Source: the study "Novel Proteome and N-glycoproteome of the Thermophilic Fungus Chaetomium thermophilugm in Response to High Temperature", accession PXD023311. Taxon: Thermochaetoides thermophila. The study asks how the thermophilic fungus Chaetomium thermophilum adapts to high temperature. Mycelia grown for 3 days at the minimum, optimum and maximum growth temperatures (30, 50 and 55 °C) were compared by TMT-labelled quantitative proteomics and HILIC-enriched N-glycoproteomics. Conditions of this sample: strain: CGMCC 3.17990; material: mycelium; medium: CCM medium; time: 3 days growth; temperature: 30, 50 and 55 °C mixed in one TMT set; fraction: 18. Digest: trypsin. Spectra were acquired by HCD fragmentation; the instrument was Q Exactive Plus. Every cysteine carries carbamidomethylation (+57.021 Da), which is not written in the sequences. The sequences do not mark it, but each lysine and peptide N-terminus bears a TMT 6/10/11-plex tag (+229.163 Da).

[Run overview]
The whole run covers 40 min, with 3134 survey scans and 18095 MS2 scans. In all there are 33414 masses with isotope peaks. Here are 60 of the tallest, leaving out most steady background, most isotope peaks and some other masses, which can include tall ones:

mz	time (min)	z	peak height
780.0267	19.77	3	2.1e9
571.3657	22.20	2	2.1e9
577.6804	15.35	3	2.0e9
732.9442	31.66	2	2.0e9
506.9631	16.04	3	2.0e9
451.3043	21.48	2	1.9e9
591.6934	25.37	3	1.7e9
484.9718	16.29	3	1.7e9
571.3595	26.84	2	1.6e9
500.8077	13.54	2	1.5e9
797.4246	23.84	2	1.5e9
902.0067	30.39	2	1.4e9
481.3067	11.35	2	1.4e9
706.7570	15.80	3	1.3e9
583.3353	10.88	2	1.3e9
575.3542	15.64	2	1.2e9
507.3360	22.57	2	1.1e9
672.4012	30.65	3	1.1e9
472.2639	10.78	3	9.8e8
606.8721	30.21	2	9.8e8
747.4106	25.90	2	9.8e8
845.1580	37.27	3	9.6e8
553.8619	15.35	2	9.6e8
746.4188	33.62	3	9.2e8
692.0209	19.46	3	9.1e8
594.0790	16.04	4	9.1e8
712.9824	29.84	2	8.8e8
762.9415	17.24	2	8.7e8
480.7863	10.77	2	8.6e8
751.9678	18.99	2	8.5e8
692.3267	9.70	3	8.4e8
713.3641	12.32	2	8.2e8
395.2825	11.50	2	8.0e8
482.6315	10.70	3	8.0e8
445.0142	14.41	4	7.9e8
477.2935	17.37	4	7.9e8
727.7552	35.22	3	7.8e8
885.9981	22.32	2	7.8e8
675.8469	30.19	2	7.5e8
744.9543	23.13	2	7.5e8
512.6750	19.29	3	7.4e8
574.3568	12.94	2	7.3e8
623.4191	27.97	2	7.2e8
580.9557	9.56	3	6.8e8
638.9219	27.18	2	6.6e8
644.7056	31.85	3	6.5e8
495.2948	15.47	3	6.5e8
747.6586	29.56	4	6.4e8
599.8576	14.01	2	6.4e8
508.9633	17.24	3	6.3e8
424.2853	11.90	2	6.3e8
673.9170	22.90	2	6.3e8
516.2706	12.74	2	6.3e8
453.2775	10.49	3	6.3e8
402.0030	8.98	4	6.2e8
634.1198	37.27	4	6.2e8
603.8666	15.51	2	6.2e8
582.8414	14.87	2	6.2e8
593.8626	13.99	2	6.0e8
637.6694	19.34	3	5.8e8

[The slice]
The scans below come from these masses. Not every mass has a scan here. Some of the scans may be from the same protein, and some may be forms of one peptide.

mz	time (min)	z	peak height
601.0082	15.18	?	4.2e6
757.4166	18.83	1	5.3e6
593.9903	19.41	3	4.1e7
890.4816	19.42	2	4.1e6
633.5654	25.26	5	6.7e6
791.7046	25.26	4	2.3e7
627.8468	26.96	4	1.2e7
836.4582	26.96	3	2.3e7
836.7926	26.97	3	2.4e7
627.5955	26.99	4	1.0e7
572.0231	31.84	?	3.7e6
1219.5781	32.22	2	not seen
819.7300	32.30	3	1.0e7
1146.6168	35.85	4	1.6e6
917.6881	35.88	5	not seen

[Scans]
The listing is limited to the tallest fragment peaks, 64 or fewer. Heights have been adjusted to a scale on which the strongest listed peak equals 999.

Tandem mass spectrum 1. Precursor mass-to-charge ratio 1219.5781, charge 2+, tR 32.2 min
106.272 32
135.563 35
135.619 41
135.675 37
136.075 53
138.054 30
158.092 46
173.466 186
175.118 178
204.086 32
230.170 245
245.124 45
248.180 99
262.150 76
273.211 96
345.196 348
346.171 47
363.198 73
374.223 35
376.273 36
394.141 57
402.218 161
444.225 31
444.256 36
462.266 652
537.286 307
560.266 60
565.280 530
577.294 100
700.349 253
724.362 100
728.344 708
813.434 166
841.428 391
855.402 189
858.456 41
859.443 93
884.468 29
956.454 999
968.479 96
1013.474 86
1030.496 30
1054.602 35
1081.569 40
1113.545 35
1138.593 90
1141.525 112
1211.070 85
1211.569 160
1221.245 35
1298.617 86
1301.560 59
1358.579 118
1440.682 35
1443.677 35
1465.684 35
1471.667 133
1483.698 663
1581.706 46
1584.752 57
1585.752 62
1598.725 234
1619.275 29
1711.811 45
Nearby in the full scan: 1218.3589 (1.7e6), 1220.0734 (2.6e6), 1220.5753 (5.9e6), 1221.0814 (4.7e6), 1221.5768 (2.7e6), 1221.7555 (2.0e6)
Proposed sequence: DGYYINGQCGIIMFDVTSR
P(correct): 90%
Source protein: GTP-binding nuclear protein (CTHT_0053970, G0SBL1, Chaetomium thermophilum)
Peak labels: b4 = 728.344; y13 = 1483.698; y4 = 462.266; b3 = 565.280; b5 = 841.428; b1 = 345.196; a3 = 537.286; a4 = 700.349; intact tag = 230.170; y7 = 855.402; y1 = 175.118; a5 = 813.434; b2 = 402.218; prec-NH3^2 13C = 1211.569; y6 = 724.362; y5 = 577.294; y8 = 968.479; y10 = 1138.593; y11 = 1298.617; prec-NH3^2 = 1211.070; y2 = 262.150; y3 = 363.198; y5-NH3 = 560.266; int. MFD = 394.141; imm(Y) = 136.075; y3-NH3 = 346.171; y1-NH3 = 158.092; y2-NH3 = 245.124; y9 = 1081.569; y4-H2O = 444.256; y13-H2O = 1465.684; a2 = 374.223; int. CGII = 444.225

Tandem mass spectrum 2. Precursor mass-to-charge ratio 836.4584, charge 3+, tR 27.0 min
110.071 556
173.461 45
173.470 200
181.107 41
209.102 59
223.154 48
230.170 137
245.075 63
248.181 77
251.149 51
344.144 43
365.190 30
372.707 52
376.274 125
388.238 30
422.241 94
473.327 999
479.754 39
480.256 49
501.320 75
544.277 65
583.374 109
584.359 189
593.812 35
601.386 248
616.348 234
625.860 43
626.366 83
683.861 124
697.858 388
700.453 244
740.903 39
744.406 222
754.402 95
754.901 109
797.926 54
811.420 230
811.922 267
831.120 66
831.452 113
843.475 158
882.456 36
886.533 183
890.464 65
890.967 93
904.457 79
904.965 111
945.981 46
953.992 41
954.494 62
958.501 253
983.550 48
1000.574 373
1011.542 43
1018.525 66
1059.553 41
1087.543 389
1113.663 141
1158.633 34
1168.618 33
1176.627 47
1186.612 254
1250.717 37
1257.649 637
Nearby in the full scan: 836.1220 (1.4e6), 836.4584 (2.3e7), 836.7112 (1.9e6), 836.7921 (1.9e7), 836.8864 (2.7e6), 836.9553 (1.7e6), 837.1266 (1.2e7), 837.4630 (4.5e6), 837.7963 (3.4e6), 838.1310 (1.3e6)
Proposed sequence: GTIDQVDEVAHINWVQPK
P(correct): 99%
Source protein: 26S proteasome regulatory subunit rpn9-like protein (CTHT_0048730, G0SB34, Chaetomium thermophilum)
Peak labels: y2 = 473.327; b10 = 1257.649; imm(H) = 110.071; b8 = 1087.543; b11^2 = 697.858; y6 = 1000.574; b13^2 13C = 811.922; b9 = 1186.612; b7 = 958.501; y3 = 601.386; y4 = 700.453; b4 = 616.348; b13^2 = 811.420; b5 = 744.406; y3-NH3 = 584.359; y5 = 886.533; b6 = 843.475; y7 = 1113.663; intact tag = 230.170; y1 = 376.274; b14^2 13C = 904.965; b12^2 13C = 754.901; y3-H2O = 583.374; b12^2 = 754.402; b14^2 = 904.457; b3 = 501.320; int. DE = 245.075; b15^2 13C = 954.494; int. AH = 209.102; int. HI = 251.149; int. HI-CO = 223.154; y6-NH3 = 983.550; y8^2 = 625.860; int. VDE = 344.144; int. AH-CO = 181.107; a8 = 1059.553; b15^2 = 953.992; y8 = 1250.717; int. HIN = 365.190; b2 = 388.238

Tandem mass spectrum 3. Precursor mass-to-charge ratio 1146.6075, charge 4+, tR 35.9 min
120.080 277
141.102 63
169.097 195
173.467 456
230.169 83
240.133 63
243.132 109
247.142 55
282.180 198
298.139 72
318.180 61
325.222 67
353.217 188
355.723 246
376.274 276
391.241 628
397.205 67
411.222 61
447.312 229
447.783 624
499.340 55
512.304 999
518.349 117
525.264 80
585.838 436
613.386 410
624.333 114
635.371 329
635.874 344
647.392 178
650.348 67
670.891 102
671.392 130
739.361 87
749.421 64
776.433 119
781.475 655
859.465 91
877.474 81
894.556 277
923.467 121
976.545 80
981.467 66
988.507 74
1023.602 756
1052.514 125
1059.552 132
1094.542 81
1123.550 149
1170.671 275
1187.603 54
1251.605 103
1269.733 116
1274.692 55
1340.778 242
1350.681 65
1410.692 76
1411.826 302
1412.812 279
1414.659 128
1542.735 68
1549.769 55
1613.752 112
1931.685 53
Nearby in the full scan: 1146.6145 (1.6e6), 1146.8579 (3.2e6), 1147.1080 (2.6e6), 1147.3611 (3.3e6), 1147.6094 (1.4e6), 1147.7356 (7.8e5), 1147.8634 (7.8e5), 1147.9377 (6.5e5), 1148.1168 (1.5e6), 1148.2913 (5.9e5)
Proposed sequence: LVGNPALEFVAAPALAPAEVQVDQNLLAQYQAEM(+15.99)EEAAK
P(correct): 99%
Source protein: GTP-binding nuclear protein (CTHT_0053970, G0SBL1, Chaetomium thermophilum)
Peak labels: b8 = 1023.602; b6 = 781.475; b4 = 613.386; b12 = 1411.826; b7 = 894.556; imm(F) = 120.080; y1 = 376.274; b9 = 1170.671; b11 = 1340.778; y2 = 447.312; int. PAL = 282.180; int. PA = 169.097; int. APAL = 353.217; y4 = 647.392; y8 = 1123.550; y8-CH4SO = 1059.552; y10 = 1414.659; y7 = 1052.514; y6 = 923.467; y5 = 776.433; y3 = 518.349; b10 = 1269.733; int. PAEVQV = 624.333; y12 = 1613.752; int. LE = 243.132; y9 = 1251.605; y6-CH4SO = 859.465; intact tag = 230.169; int. PAEVQ = 525.264; y23^2 = 1410.692; y7-CH4SO = 988.507; int. PAE = 298.139; y11 = 1542.735; int. PAEV = 397.205; int. PA-CO = 141.102; int. AAP = 240.133; int. PALE = 411.222; int. FVA = 318.180; int. FV = 247.142; y12-CH4SO = 1549.769; b3 = 499.340; y9-CH4SO = 1187.603

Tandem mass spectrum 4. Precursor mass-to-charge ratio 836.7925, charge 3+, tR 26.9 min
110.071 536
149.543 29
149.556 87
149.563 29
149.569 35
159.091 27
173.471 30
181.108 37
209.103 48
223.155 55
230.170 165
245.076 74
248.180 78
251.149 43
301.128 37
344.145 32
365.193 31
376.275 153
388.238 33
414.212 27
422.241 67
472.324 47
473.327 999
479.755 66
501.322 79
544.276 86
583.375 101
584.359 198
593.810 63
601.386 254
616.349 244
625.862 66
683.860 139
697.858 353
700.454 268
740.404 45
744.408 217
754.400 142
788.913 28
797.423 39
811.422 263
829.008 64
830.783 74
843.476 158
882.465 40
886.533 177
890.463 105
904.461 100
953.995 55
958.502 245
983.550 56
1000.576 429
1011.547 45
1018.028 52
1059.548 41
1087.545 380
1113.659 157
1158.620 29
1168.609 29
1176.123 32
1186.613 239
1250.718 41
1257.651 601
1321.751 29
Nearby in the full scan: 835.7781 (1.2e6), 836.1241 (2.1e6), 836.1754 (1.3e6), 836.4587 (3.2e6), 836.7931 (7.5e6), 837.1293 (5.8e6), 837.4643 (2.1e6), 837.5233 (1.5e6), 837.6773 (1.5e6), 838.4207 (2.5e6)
Proposed sequence: GTIDQVDEVAHINWVQPK via the M+1 peak
P(correct): 99%
Source protein: 26S proteasome regulatory subunit rpn9-like protein (CTHT_0048730, G0SB34, Chaetomium thermophilum)
Peak labels: y2 = 473.327; b10 = 1257.651; imm(H) = 110.071; y6 = 1000.576; b8 = 1087.545; b11^2 = 697.858; y4 = 700.454; b13^2 = 811.422; y3 = 601.386; b7 = 958.502; b4 = 616.349; b9 = 1186.613; b5 = 744.408; y3-NH3 = 584.359; y5 = 886.533; intact tag = 230.170; b6 = 843.476; y7 = 1113.659; y1 = 376.275; b12^2 = 754.400; y3-H2O = 583.375; b14^2 = 904.461; b3 = 501.322; int. DE = 245.076; prec-NH3^3 = 830.783; y8^2 = 625.862; y6-NH3 = 983.550; int. HI-CO = 223.155; b15^2 = 953.995; b16^2 = 1018.028; int. AH = 209.103; int. HI = 251.149; a8 = 1059.548; y8 = 1250.718; int. NW = 301.128; int. AH-CO = 181.108; b2 = 388.238; int. VDE = 344.145; int. HIN = 365.193; b9-H2O = 1168.609; y9 = 1321.751; a9 = 1158.620; imm(W) = 159.091; int. INW = 414.212

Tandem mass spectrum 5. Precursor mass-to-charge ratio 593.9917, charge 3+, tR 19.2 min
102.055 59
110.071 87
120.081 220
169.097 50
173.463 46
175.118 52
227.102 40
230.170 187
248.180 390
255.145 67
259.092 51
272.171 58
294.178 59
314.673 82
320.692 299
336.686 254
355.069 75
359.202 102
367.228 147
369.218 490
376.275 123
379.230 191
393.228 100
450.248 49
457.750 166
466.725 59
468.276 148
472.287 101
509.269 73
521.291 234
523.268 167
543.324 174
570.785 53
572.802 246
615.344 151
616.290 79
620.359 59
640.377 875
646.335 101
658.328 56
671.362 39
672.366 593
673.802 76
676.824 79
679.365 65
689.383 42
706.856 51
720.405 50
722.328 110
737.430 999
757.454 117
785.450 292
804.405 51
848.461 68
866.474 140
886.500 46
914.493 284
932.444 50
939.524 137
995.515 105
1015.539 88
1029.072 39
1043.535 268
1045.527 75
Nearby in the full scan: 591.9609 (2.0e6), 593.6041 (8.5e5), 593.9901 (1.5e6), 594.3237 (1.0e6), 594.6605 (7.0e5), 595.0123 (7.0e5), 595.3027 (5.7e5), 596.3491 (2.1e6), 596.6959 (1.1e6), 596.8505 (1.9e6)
Proposed sequence: HTFGLEEPPAISPR
P(correct): 99%
Source protein: ATP-dependent RNA helicase (CTHT_0033080, G0S5I5, Chaetomium thermophilum)
Peak labels: y7 = 737.430; y6 = 640.377; b4 = 672.366; y7^2 = 369.218; y6^2 = 320.692; b5 = 785.450; b6 = 914.493; b7 = 1043.535; b4^2 = 336.686; imm(F) = 120.081; int. PPAI = 379.230; intact tag = 230.170; y5 = 543.324; b6^2 = 457.750; b3 = 615.344; b2 = 468.276; b1 = 367.228; y8 = 866.474; a5 = 757.454; y9 = 995.515; y3 = 359.202; y4 = 472.287; b5^2 = 393.228; a7 = 1015.539; imm(H) = 110.071; y8-H2O = 848.461; y2-NH3 = 255.145; imm(E) = 102.055; y2 = 272.171; y1 = 175.118; int. EE = 259.092; y7-NH3 = 720.405; int. PA = 169.097; a6 = 886.500; int. EP = 227.102

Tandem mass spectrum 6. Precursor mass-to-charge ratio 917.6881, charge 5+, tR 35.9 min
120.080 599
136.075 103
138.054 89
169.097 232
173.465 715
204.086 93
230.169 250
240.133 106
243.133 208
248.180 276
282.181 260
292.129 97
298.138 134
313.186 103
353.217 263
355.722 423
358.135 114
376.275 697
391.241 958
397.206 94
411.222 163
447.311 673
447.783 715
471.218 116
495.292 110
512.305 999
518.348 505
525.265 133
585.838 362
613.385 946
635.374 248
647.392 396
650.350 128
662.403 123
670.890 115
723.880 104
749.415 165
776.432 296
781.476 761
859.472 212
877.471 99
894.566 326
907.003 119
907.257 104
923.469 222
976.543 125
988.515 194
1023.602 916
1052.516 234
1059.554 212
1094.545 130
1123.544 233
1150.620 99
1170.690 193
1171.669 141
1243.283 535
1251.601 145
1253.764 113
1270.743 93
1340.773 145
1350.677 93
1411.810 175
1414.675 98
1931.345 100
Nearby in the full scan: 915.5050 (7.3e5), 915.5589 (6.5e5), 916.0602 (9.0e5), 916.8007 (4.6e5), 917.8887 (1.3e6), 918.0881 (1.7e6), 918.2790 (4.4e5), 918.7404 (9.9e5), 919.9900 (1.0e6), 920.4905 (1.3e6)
Proposed sequence: LVGNPALEFVAAPALAPAEVQVDQNLLAQYQAEM(+15.99)EEAAK via the M+1 peak
P(correct): 85%
Source protein: GTP-binding nuclear protein (CTHT_0053970, G0SBL1, Chaetomium thermophilum)
Peak labels: b4 = 613.385; b8 = 1023.602; b6 = 781.476; y1 = 376.275; y2 = 447.311; imm(F) = 120.080; y3 = 518.348; y4 = 647.392; b7 = 894.566; y5 = 776.432; int. APAL = 353.217; int. PAL = 282.181; intact tag = 230.169; y7 = 1052.516; y8 = 1123.544; int. PA = 169.097; y6 = 923.469; y8-CH4SO = 1059.554; y6-CH4SO = 859.472; int. LE = 243.133; y7-CH4SO = 988.515; b12 = 1411.810; int. PALE = 411.222; b11 = 1340.773; y9 = 1251.601; int. PAE = 298.138; int. PAEVQ = 525.265; int. QVDQ = 471.218; int. DQN = 358.135; int. AAP = 240.133; imm(Y) = 136.075; int. LAQ = 313.186; y10 = 1414.675; int. QY = 292.129; int. PAEV = 397.206; y10-CH4SO = 1350.677

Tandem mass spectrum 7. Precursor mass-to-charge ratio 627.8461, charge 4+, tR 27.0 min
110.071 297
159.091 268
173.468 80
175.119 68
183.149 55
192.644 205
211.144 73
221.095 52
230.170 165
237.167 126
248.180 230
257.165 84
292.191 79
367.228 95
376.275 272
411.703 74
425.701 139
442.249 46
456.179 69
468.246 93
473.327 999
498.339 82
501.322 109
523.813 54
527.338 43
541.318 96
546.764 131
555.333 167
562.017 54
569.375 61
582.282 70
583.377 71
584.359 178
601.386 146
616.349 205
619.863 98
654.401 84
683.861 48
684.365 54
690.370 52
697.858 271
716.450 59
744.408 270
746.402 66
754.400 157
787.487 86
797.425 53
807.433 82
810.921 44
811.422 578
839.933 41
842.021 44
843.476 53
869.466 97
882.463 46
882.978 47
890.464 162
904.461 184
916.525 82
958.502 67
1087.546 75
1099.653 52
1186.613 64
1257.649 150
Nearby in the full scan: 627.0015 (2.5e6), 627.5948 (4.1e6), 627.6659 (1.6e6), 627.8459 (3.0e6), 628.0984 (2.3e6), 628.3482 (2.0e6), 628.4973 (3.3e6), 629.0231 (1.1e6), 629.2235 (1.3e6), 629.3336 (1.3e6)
Proposed sequence: GTIDQVDEVAHINWVQPK via the M+1 peak
P(correct): 99%
Source protein: 26S proteasome regulatory subunit rpn9-like protein (CTHT_0048730, G0SB34, Chaetomium thermophilum)
Peak labels: y2 = 473.327; b13^2 = 811.422; imm(H) = 110.071; y1 = 376.275; b11^2 = 697.858; b5 = 744.408; imm(W) = 159.091; b4 = 616.349; b14^2 = 904.461; y3-NH3 = 584.359; intact tag = 230.170; b12^2 = 754.400; b10 = 1257.649; y3 = 601.386; y2^2 = 237.167; b3 = 501.322; b8 = 1087.546; y3-H2O = 583.377; b7 = 958.502; b9 = 1186.613; b6 = 843.476

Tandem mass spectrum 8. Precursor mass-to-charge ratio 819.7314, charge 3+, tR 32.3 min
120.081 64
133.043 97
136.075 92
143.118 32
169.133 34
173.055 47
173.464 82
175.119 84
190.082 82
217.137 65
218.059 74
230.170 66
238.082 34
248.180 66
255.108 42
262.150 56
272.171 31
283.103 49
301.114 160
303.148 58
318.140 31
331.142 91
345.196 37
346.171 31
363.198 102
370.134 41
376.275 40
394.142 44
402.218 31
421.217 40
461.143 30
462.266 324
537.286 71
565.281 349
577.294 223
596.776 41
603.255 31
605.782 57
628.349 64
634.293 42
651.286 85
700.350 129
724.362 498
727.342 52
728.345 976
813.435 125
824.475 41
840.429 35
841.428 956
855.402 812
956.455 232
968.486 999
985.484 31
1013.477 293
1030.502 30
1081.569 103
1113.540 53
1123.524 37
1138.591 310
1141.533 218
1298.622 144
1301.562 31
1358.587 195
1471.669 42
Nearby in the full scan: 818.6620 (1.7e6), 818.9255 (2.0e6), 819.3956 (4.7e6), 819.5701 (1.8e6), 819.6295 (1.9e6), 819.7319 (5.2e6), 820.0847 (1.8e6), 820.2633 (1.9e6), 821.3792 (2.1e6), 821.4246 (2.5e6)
Proposed sequence: DGYYIN(+0.98)GQCGIIM(+15.99)FDVTSR via the M+2 peak
P(correct): 90%
Source protein: GTP-binding nuclear protein (CTHT_0053970, G0SBL1, Chaetomium thermophilum)
Peak labels: b4 = 728.345; b5 = 841.428; y15-H2O^2 = 855.402; y6 = 724.362; b3 = 565.281; y4 = 462.266; b7 = 1013.477; b6 = 956.455; y5 = 577.294; b8 = 1141.533; b10 = 1358.587; int. N(+0.98)GQ = 301.114; a4 = 700.350; a5 = 813.435; y3 = 363.198; imm(C(cam)) = 133.043; imm(Y) = 136.075; int. CGI = 331.142; y1 = 175.119; int. CG = 218.059; a3 = 537.286; intact tag = 230.170; imm(F) = 120.081; y2 = 262.150; a8 = 1113.540; int. N(+0.98)G = 173.055; b11 = 1471.669; b1 = 345.196; b8-H2O = 1123.524; a7 = 985.484; b9 = 1301.562; b2 = 402.218; y3-NH3 = 346.171; int. N(+0.98)GQC = 461.143

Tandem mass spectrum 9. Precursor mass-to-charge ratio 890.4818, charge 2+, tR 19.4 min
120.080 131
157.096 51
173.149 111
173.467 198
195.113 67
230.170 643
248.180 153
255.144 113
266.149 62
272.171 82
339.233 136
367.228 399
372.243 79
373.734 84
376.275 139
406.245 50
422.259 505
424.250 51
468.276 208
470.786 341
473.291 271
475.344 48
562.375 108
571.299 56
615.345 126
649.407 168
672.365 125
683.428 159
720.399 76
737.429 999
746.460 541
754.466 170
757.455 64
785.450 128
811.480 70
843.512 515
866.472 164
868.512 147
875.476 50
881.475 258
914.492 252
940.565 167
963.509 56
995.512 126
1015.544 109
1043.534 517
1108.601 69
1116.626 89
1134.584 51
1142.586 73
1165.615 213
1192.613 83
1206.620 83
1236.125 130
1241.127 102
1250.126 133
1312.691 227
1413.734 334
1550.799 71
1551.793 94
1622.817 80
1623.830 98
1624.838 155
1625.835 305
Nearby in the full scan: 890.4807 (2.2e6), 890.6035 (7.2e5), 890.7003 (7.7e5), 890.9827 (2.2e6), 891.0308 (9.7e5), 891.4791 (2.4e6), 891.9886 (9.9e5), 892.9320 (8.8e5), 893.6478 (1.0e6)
Same neutral mass as scan 5, at another charge and at about the same time. The peaks in common include scan 5's b4, b5, b6, b7, y2, y7, y8 and y9.
Proposed sequence: HTFGLEEPPAISPR
P(correct): 99%
Source protein: ATP-dependent RNA helicase (CTHT_0033080, G0S5I5, Chaetomium thermophilum)
Peak labels: y7 = 737.429; intact tag = 230.170; b7 = 1043.534; b1 = 367.228; y13 = 1413.734; prec-H2O^2 = 881.475; b6 = 914.492; y12 = 1312.691; y11 = 1165.615; b2 = 468.276; y8 = 866.472; a1 = 339.233; imm(F) = 120.080; b5 = 785.450; y9 = 995.512; b3 = 615.345; b4 = 672.365; y2-NH3 = 255.144; a7 = 1015.544; y2 = 272.171; y7-NH3 = 720.399; y10 = 1108.601; int. PP = 195.113; a5 = 757.455; int. PPA = 266.149

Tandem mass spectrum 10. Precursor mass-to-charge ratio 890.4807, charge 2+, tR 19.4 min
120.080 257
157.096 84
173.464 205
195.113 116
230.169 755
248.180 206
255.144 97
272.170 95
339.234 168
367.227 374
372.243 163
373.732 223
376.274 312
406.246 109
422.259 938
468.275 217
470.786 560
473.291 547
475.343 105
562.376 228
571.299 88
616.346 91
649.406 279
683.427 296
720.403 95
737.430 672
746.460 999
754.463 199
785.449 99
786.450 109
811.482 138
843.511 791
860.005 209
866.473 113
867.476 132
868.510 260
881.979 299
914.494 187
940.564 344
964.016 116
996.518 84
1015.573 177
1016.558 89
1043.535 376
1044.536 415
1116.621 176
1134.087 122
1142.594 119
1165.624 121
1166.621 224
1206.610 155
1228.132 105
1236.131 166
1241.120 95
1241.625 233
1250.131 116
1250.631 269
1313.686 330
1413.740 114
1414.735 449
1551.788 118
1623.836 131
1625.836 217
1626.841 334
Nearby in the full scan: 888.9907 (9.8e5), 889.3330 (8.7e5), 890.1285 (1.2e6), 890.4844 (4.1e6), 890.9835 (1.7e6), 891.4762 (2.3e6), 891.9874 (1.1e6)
Same precursor as scan 9 and at about the same time. The peaks in common include that scan's b5, b6, b7, y2, y7, y8, y11 and y13.
Proposed sequence: HTFGLEEPPAISPR
P(correct): 99%
Source protein: ATP-dependent RNA helicase (CTHT_0033080, G0S5I5, Chaetomium thermophilum)
Peak labels: intact tag = 230.169; y7 = 737.430; b7 13C = 1044.536; b7 = 1043.535; b1 = 367.227; prec-NH3^2 = 881.979; imm(F) = 120.080; b2 = 468.275; b6 = 914.494; a1 = 339.234; y11 = 1165.624; y13 = 1413.740; y8 = 866.473; b5 = 785.449; y2-NH3 = 255.144; y2 = 272.170; y7-NH3 = 720.403

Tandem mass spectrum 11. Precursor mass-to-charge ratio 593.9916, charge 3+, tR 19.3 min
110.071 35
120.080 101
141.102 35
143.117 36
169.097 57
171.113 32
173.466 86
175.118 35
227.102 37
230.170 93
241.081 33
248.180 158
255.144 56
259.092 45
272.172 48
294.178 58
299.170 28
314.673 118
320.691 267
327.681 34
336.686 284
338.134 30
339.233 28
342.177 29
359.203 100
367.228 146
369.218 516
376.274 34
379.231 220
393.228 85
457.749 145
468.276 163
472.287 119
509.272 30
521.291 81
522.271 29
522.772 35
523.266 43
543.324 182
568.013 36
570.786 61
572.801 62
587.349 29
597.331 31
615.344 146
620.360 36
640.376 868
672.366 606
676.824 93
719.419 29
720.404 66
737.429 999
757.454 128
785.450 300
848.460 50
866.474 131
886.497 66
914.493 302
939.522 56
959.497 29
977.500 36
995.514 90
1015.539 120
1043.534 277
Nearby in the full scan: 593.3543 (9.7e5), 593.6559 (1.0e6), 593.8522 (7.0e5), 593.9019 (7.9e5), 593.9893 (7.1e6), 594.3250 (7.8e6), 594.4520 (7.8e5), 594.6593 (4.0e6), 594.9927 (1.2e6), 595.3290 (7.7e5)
Same precursor as scan 5 and at about the same time. The peaks in common include that scan's y4, y5, y6, y6^2, y7, y7^2, y8 and y9.
Proposed sequence: HTFGLEEPPAISPR
P(correct): 99%
Source protein: ATP-dependent RNA helicase (CTHT_0033080, G0S5I5, Chaetomium thermophilum)
Peak labels: y7 = 737.429; y6 = 640.376; b4 = 672.366; y7^2 = 369.218; b6 = 914.493; b5 = 785.450; b4^2 = 336.686; b7 = 1043.534; y6^2 = 320.691; int. PPAI = 379.231; y5 = 543.324; b2 = 468.276; b3 = 615.344; b1 = 367.228; b6^2 = 457.749; y8 = 866.474; a5 = 757.454; a7 = 1015.539; y4 = 472.287; imm(F) = 120.080; y3 = 359.203; intact tag = 230.170; y9 = 995.514; b5^2 = 393.228; a6 = 886.497; y7-NH3 = 720.404; int. PA = 169.097; y2-NH3 = 255.144; y8-H2O = 848.460; y2 = 272.172; int. EE = 259.092; int. EP = 227.102; y9-H2O = 977.500; int. GL-CO = 143.117; int. PA-CO = 141.102; b7^2 13C = 522.772; y1 = 175.118; imm(H) = 110.071; b4-H2O^2 = 327.681; int. EE-H2O = 241.081; int. GL = 171.113; b3-H2O = 597.331; b7^2 = 522.271; a3 = 587.349; y3-NH3 = 342.177; y7-H2O = 719.419; b3-H2O^2 = 299.170; a1 = 339.233

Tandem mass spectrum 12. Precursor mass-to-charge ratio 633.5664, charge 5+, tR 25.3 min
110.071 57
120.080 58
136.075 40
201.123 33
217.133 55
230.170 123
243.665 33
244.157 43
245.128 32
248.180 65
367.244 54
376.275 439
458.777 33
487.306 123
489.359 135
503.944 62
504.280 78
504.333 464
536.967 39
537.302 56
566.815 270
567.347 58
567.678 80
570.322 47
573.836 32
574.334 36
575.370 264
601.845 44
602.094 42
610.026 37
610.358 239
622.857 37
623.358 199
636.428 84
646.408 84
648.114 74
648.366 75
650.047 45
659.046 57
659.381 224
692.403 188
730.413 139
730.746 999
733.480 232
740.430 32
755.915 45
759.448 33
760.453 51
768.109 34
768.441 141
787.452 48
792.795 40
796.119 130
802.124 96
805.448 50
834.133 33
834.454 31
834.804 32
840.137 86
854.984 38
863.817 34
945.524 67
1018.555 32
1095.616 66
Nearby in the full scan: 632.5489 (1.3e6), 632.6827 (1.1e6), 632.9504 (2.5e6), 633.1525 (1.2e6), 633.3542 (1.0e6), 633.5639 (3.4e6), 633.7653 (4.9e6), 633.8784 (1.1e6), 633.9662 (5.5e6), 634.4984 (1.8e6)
Proposed sequence: KAEESELPKEFVDITNAAQK
P(correct): 99%
Source protein: ATP-dependent RNA helicase (CTHT_0033080, G0S5I5, Chaetomium thermophilum)
Peak labels: b13^3 = 730.746; y2 = 504.333; y1 = 376.275; b6^2 = 566.815; y3 = 575.370; b10^3 = 610.358; b11^3 = 659.381; b7^2 = 623.358; b12^3 = 692.403; b14^3 = 768.441; intact tag = 230.170; y2-NH3 = 487.306; b15^3 = 802.124; b16^3 = 840.137; y4 = 646.408; b9^3 13C = 567.678; int. PKEFVD = 945.524; b13^2 = 1095.616; b9^3 = 567.347; imm(F) = 120.080; y5 = 760.453; y2-NH3^2 = 244.157; b17^3 = 863.817; b4^2 = 458.777

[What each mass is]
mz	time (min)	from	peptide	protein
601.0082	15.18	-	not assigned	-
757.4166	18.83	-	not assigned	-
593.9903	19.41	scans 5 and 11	HTFGLEEPPAISPR	ATP-dependent RNA helicase (G0S5I5)
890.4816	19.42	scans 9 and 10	HTFGLEEPPAISPR	ATP-dependent RNA helicase (G0S5I5)
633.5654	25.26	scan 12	KAEESELPKEFVDITNAAQK	ATP-dependent RNA helicase (G0S5I5)
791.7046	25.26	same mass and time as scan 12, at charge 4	KAEESELPKEFVDITNAAQK	ATP-dependent RNA helicase (G0S5I5)
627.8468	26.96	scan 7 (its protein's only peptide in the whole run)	GTIDQVDEVAHINWVQPK via the M+1 peak	26S proteasome regulatory subunit rpn9-like protein (G0SB34) (rests on one peptide)
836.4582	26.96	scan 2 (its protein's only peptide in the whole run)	GTIDQVDEVAHINWVQPK	26S proteasome regulatory subunit rpn9-like protein (G0SB34) (rests on one peptide)
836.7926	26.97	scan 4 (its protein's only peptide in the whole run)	GTIDQVDEVAHINWVQPK via the M+1 peak	26S proteasome regulatory subunit rpn9-like protein (G0SB34) (rests on one peptide)
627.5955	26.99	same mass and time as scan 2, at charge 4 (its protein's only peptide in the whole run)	GTIDQVDEVAHINWVQPK	26S proteasome regulatory subunit rpn9-like protein (G0SB34) (rests on one peptide)
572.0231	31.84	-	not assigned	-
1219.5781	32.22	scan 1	DGYYINGQCGIIMFDVTSR	GTP-binding nuclear protein (G0SBL1)
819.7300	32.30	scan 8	DGYYIN(+0.98)GQCGIIM(+15.99)FDVTSR via the M+2 peak	GTP-binding nuclear protein (G0SBL1)
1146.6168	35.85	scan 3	LVGNPALEFVAAPALAPAEVQVDQNLLAQYQAEM(+15.99)EEAAK	GTP-binding nuclear protein (G0SBL1)
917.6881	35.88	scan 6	LVGNPALEFVAAPALAPAEVQVDQNLLAQYQAEM(+15.99)EEAAK via the M+1 peak	GTP-binding nuclear protein (G0SBL1)

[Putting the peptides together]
- Scans 1, 3, 6 and 8: 2 peptides of GTP-binding nuclear protein (CTHT_0053970, G0SBL1, Chaetomium thermophilum). These scans cover residues 77-95 and 168-206 of its 216 residues.
- Scans 5, 9, 10, 11 and 12: 2 peptides of ATP-dependent RNA helicase (CTHT_0033080, G0S5I5, Chaetomium thermophilum). These scans cover residues 493-512 and 548-561 of its 632 residues.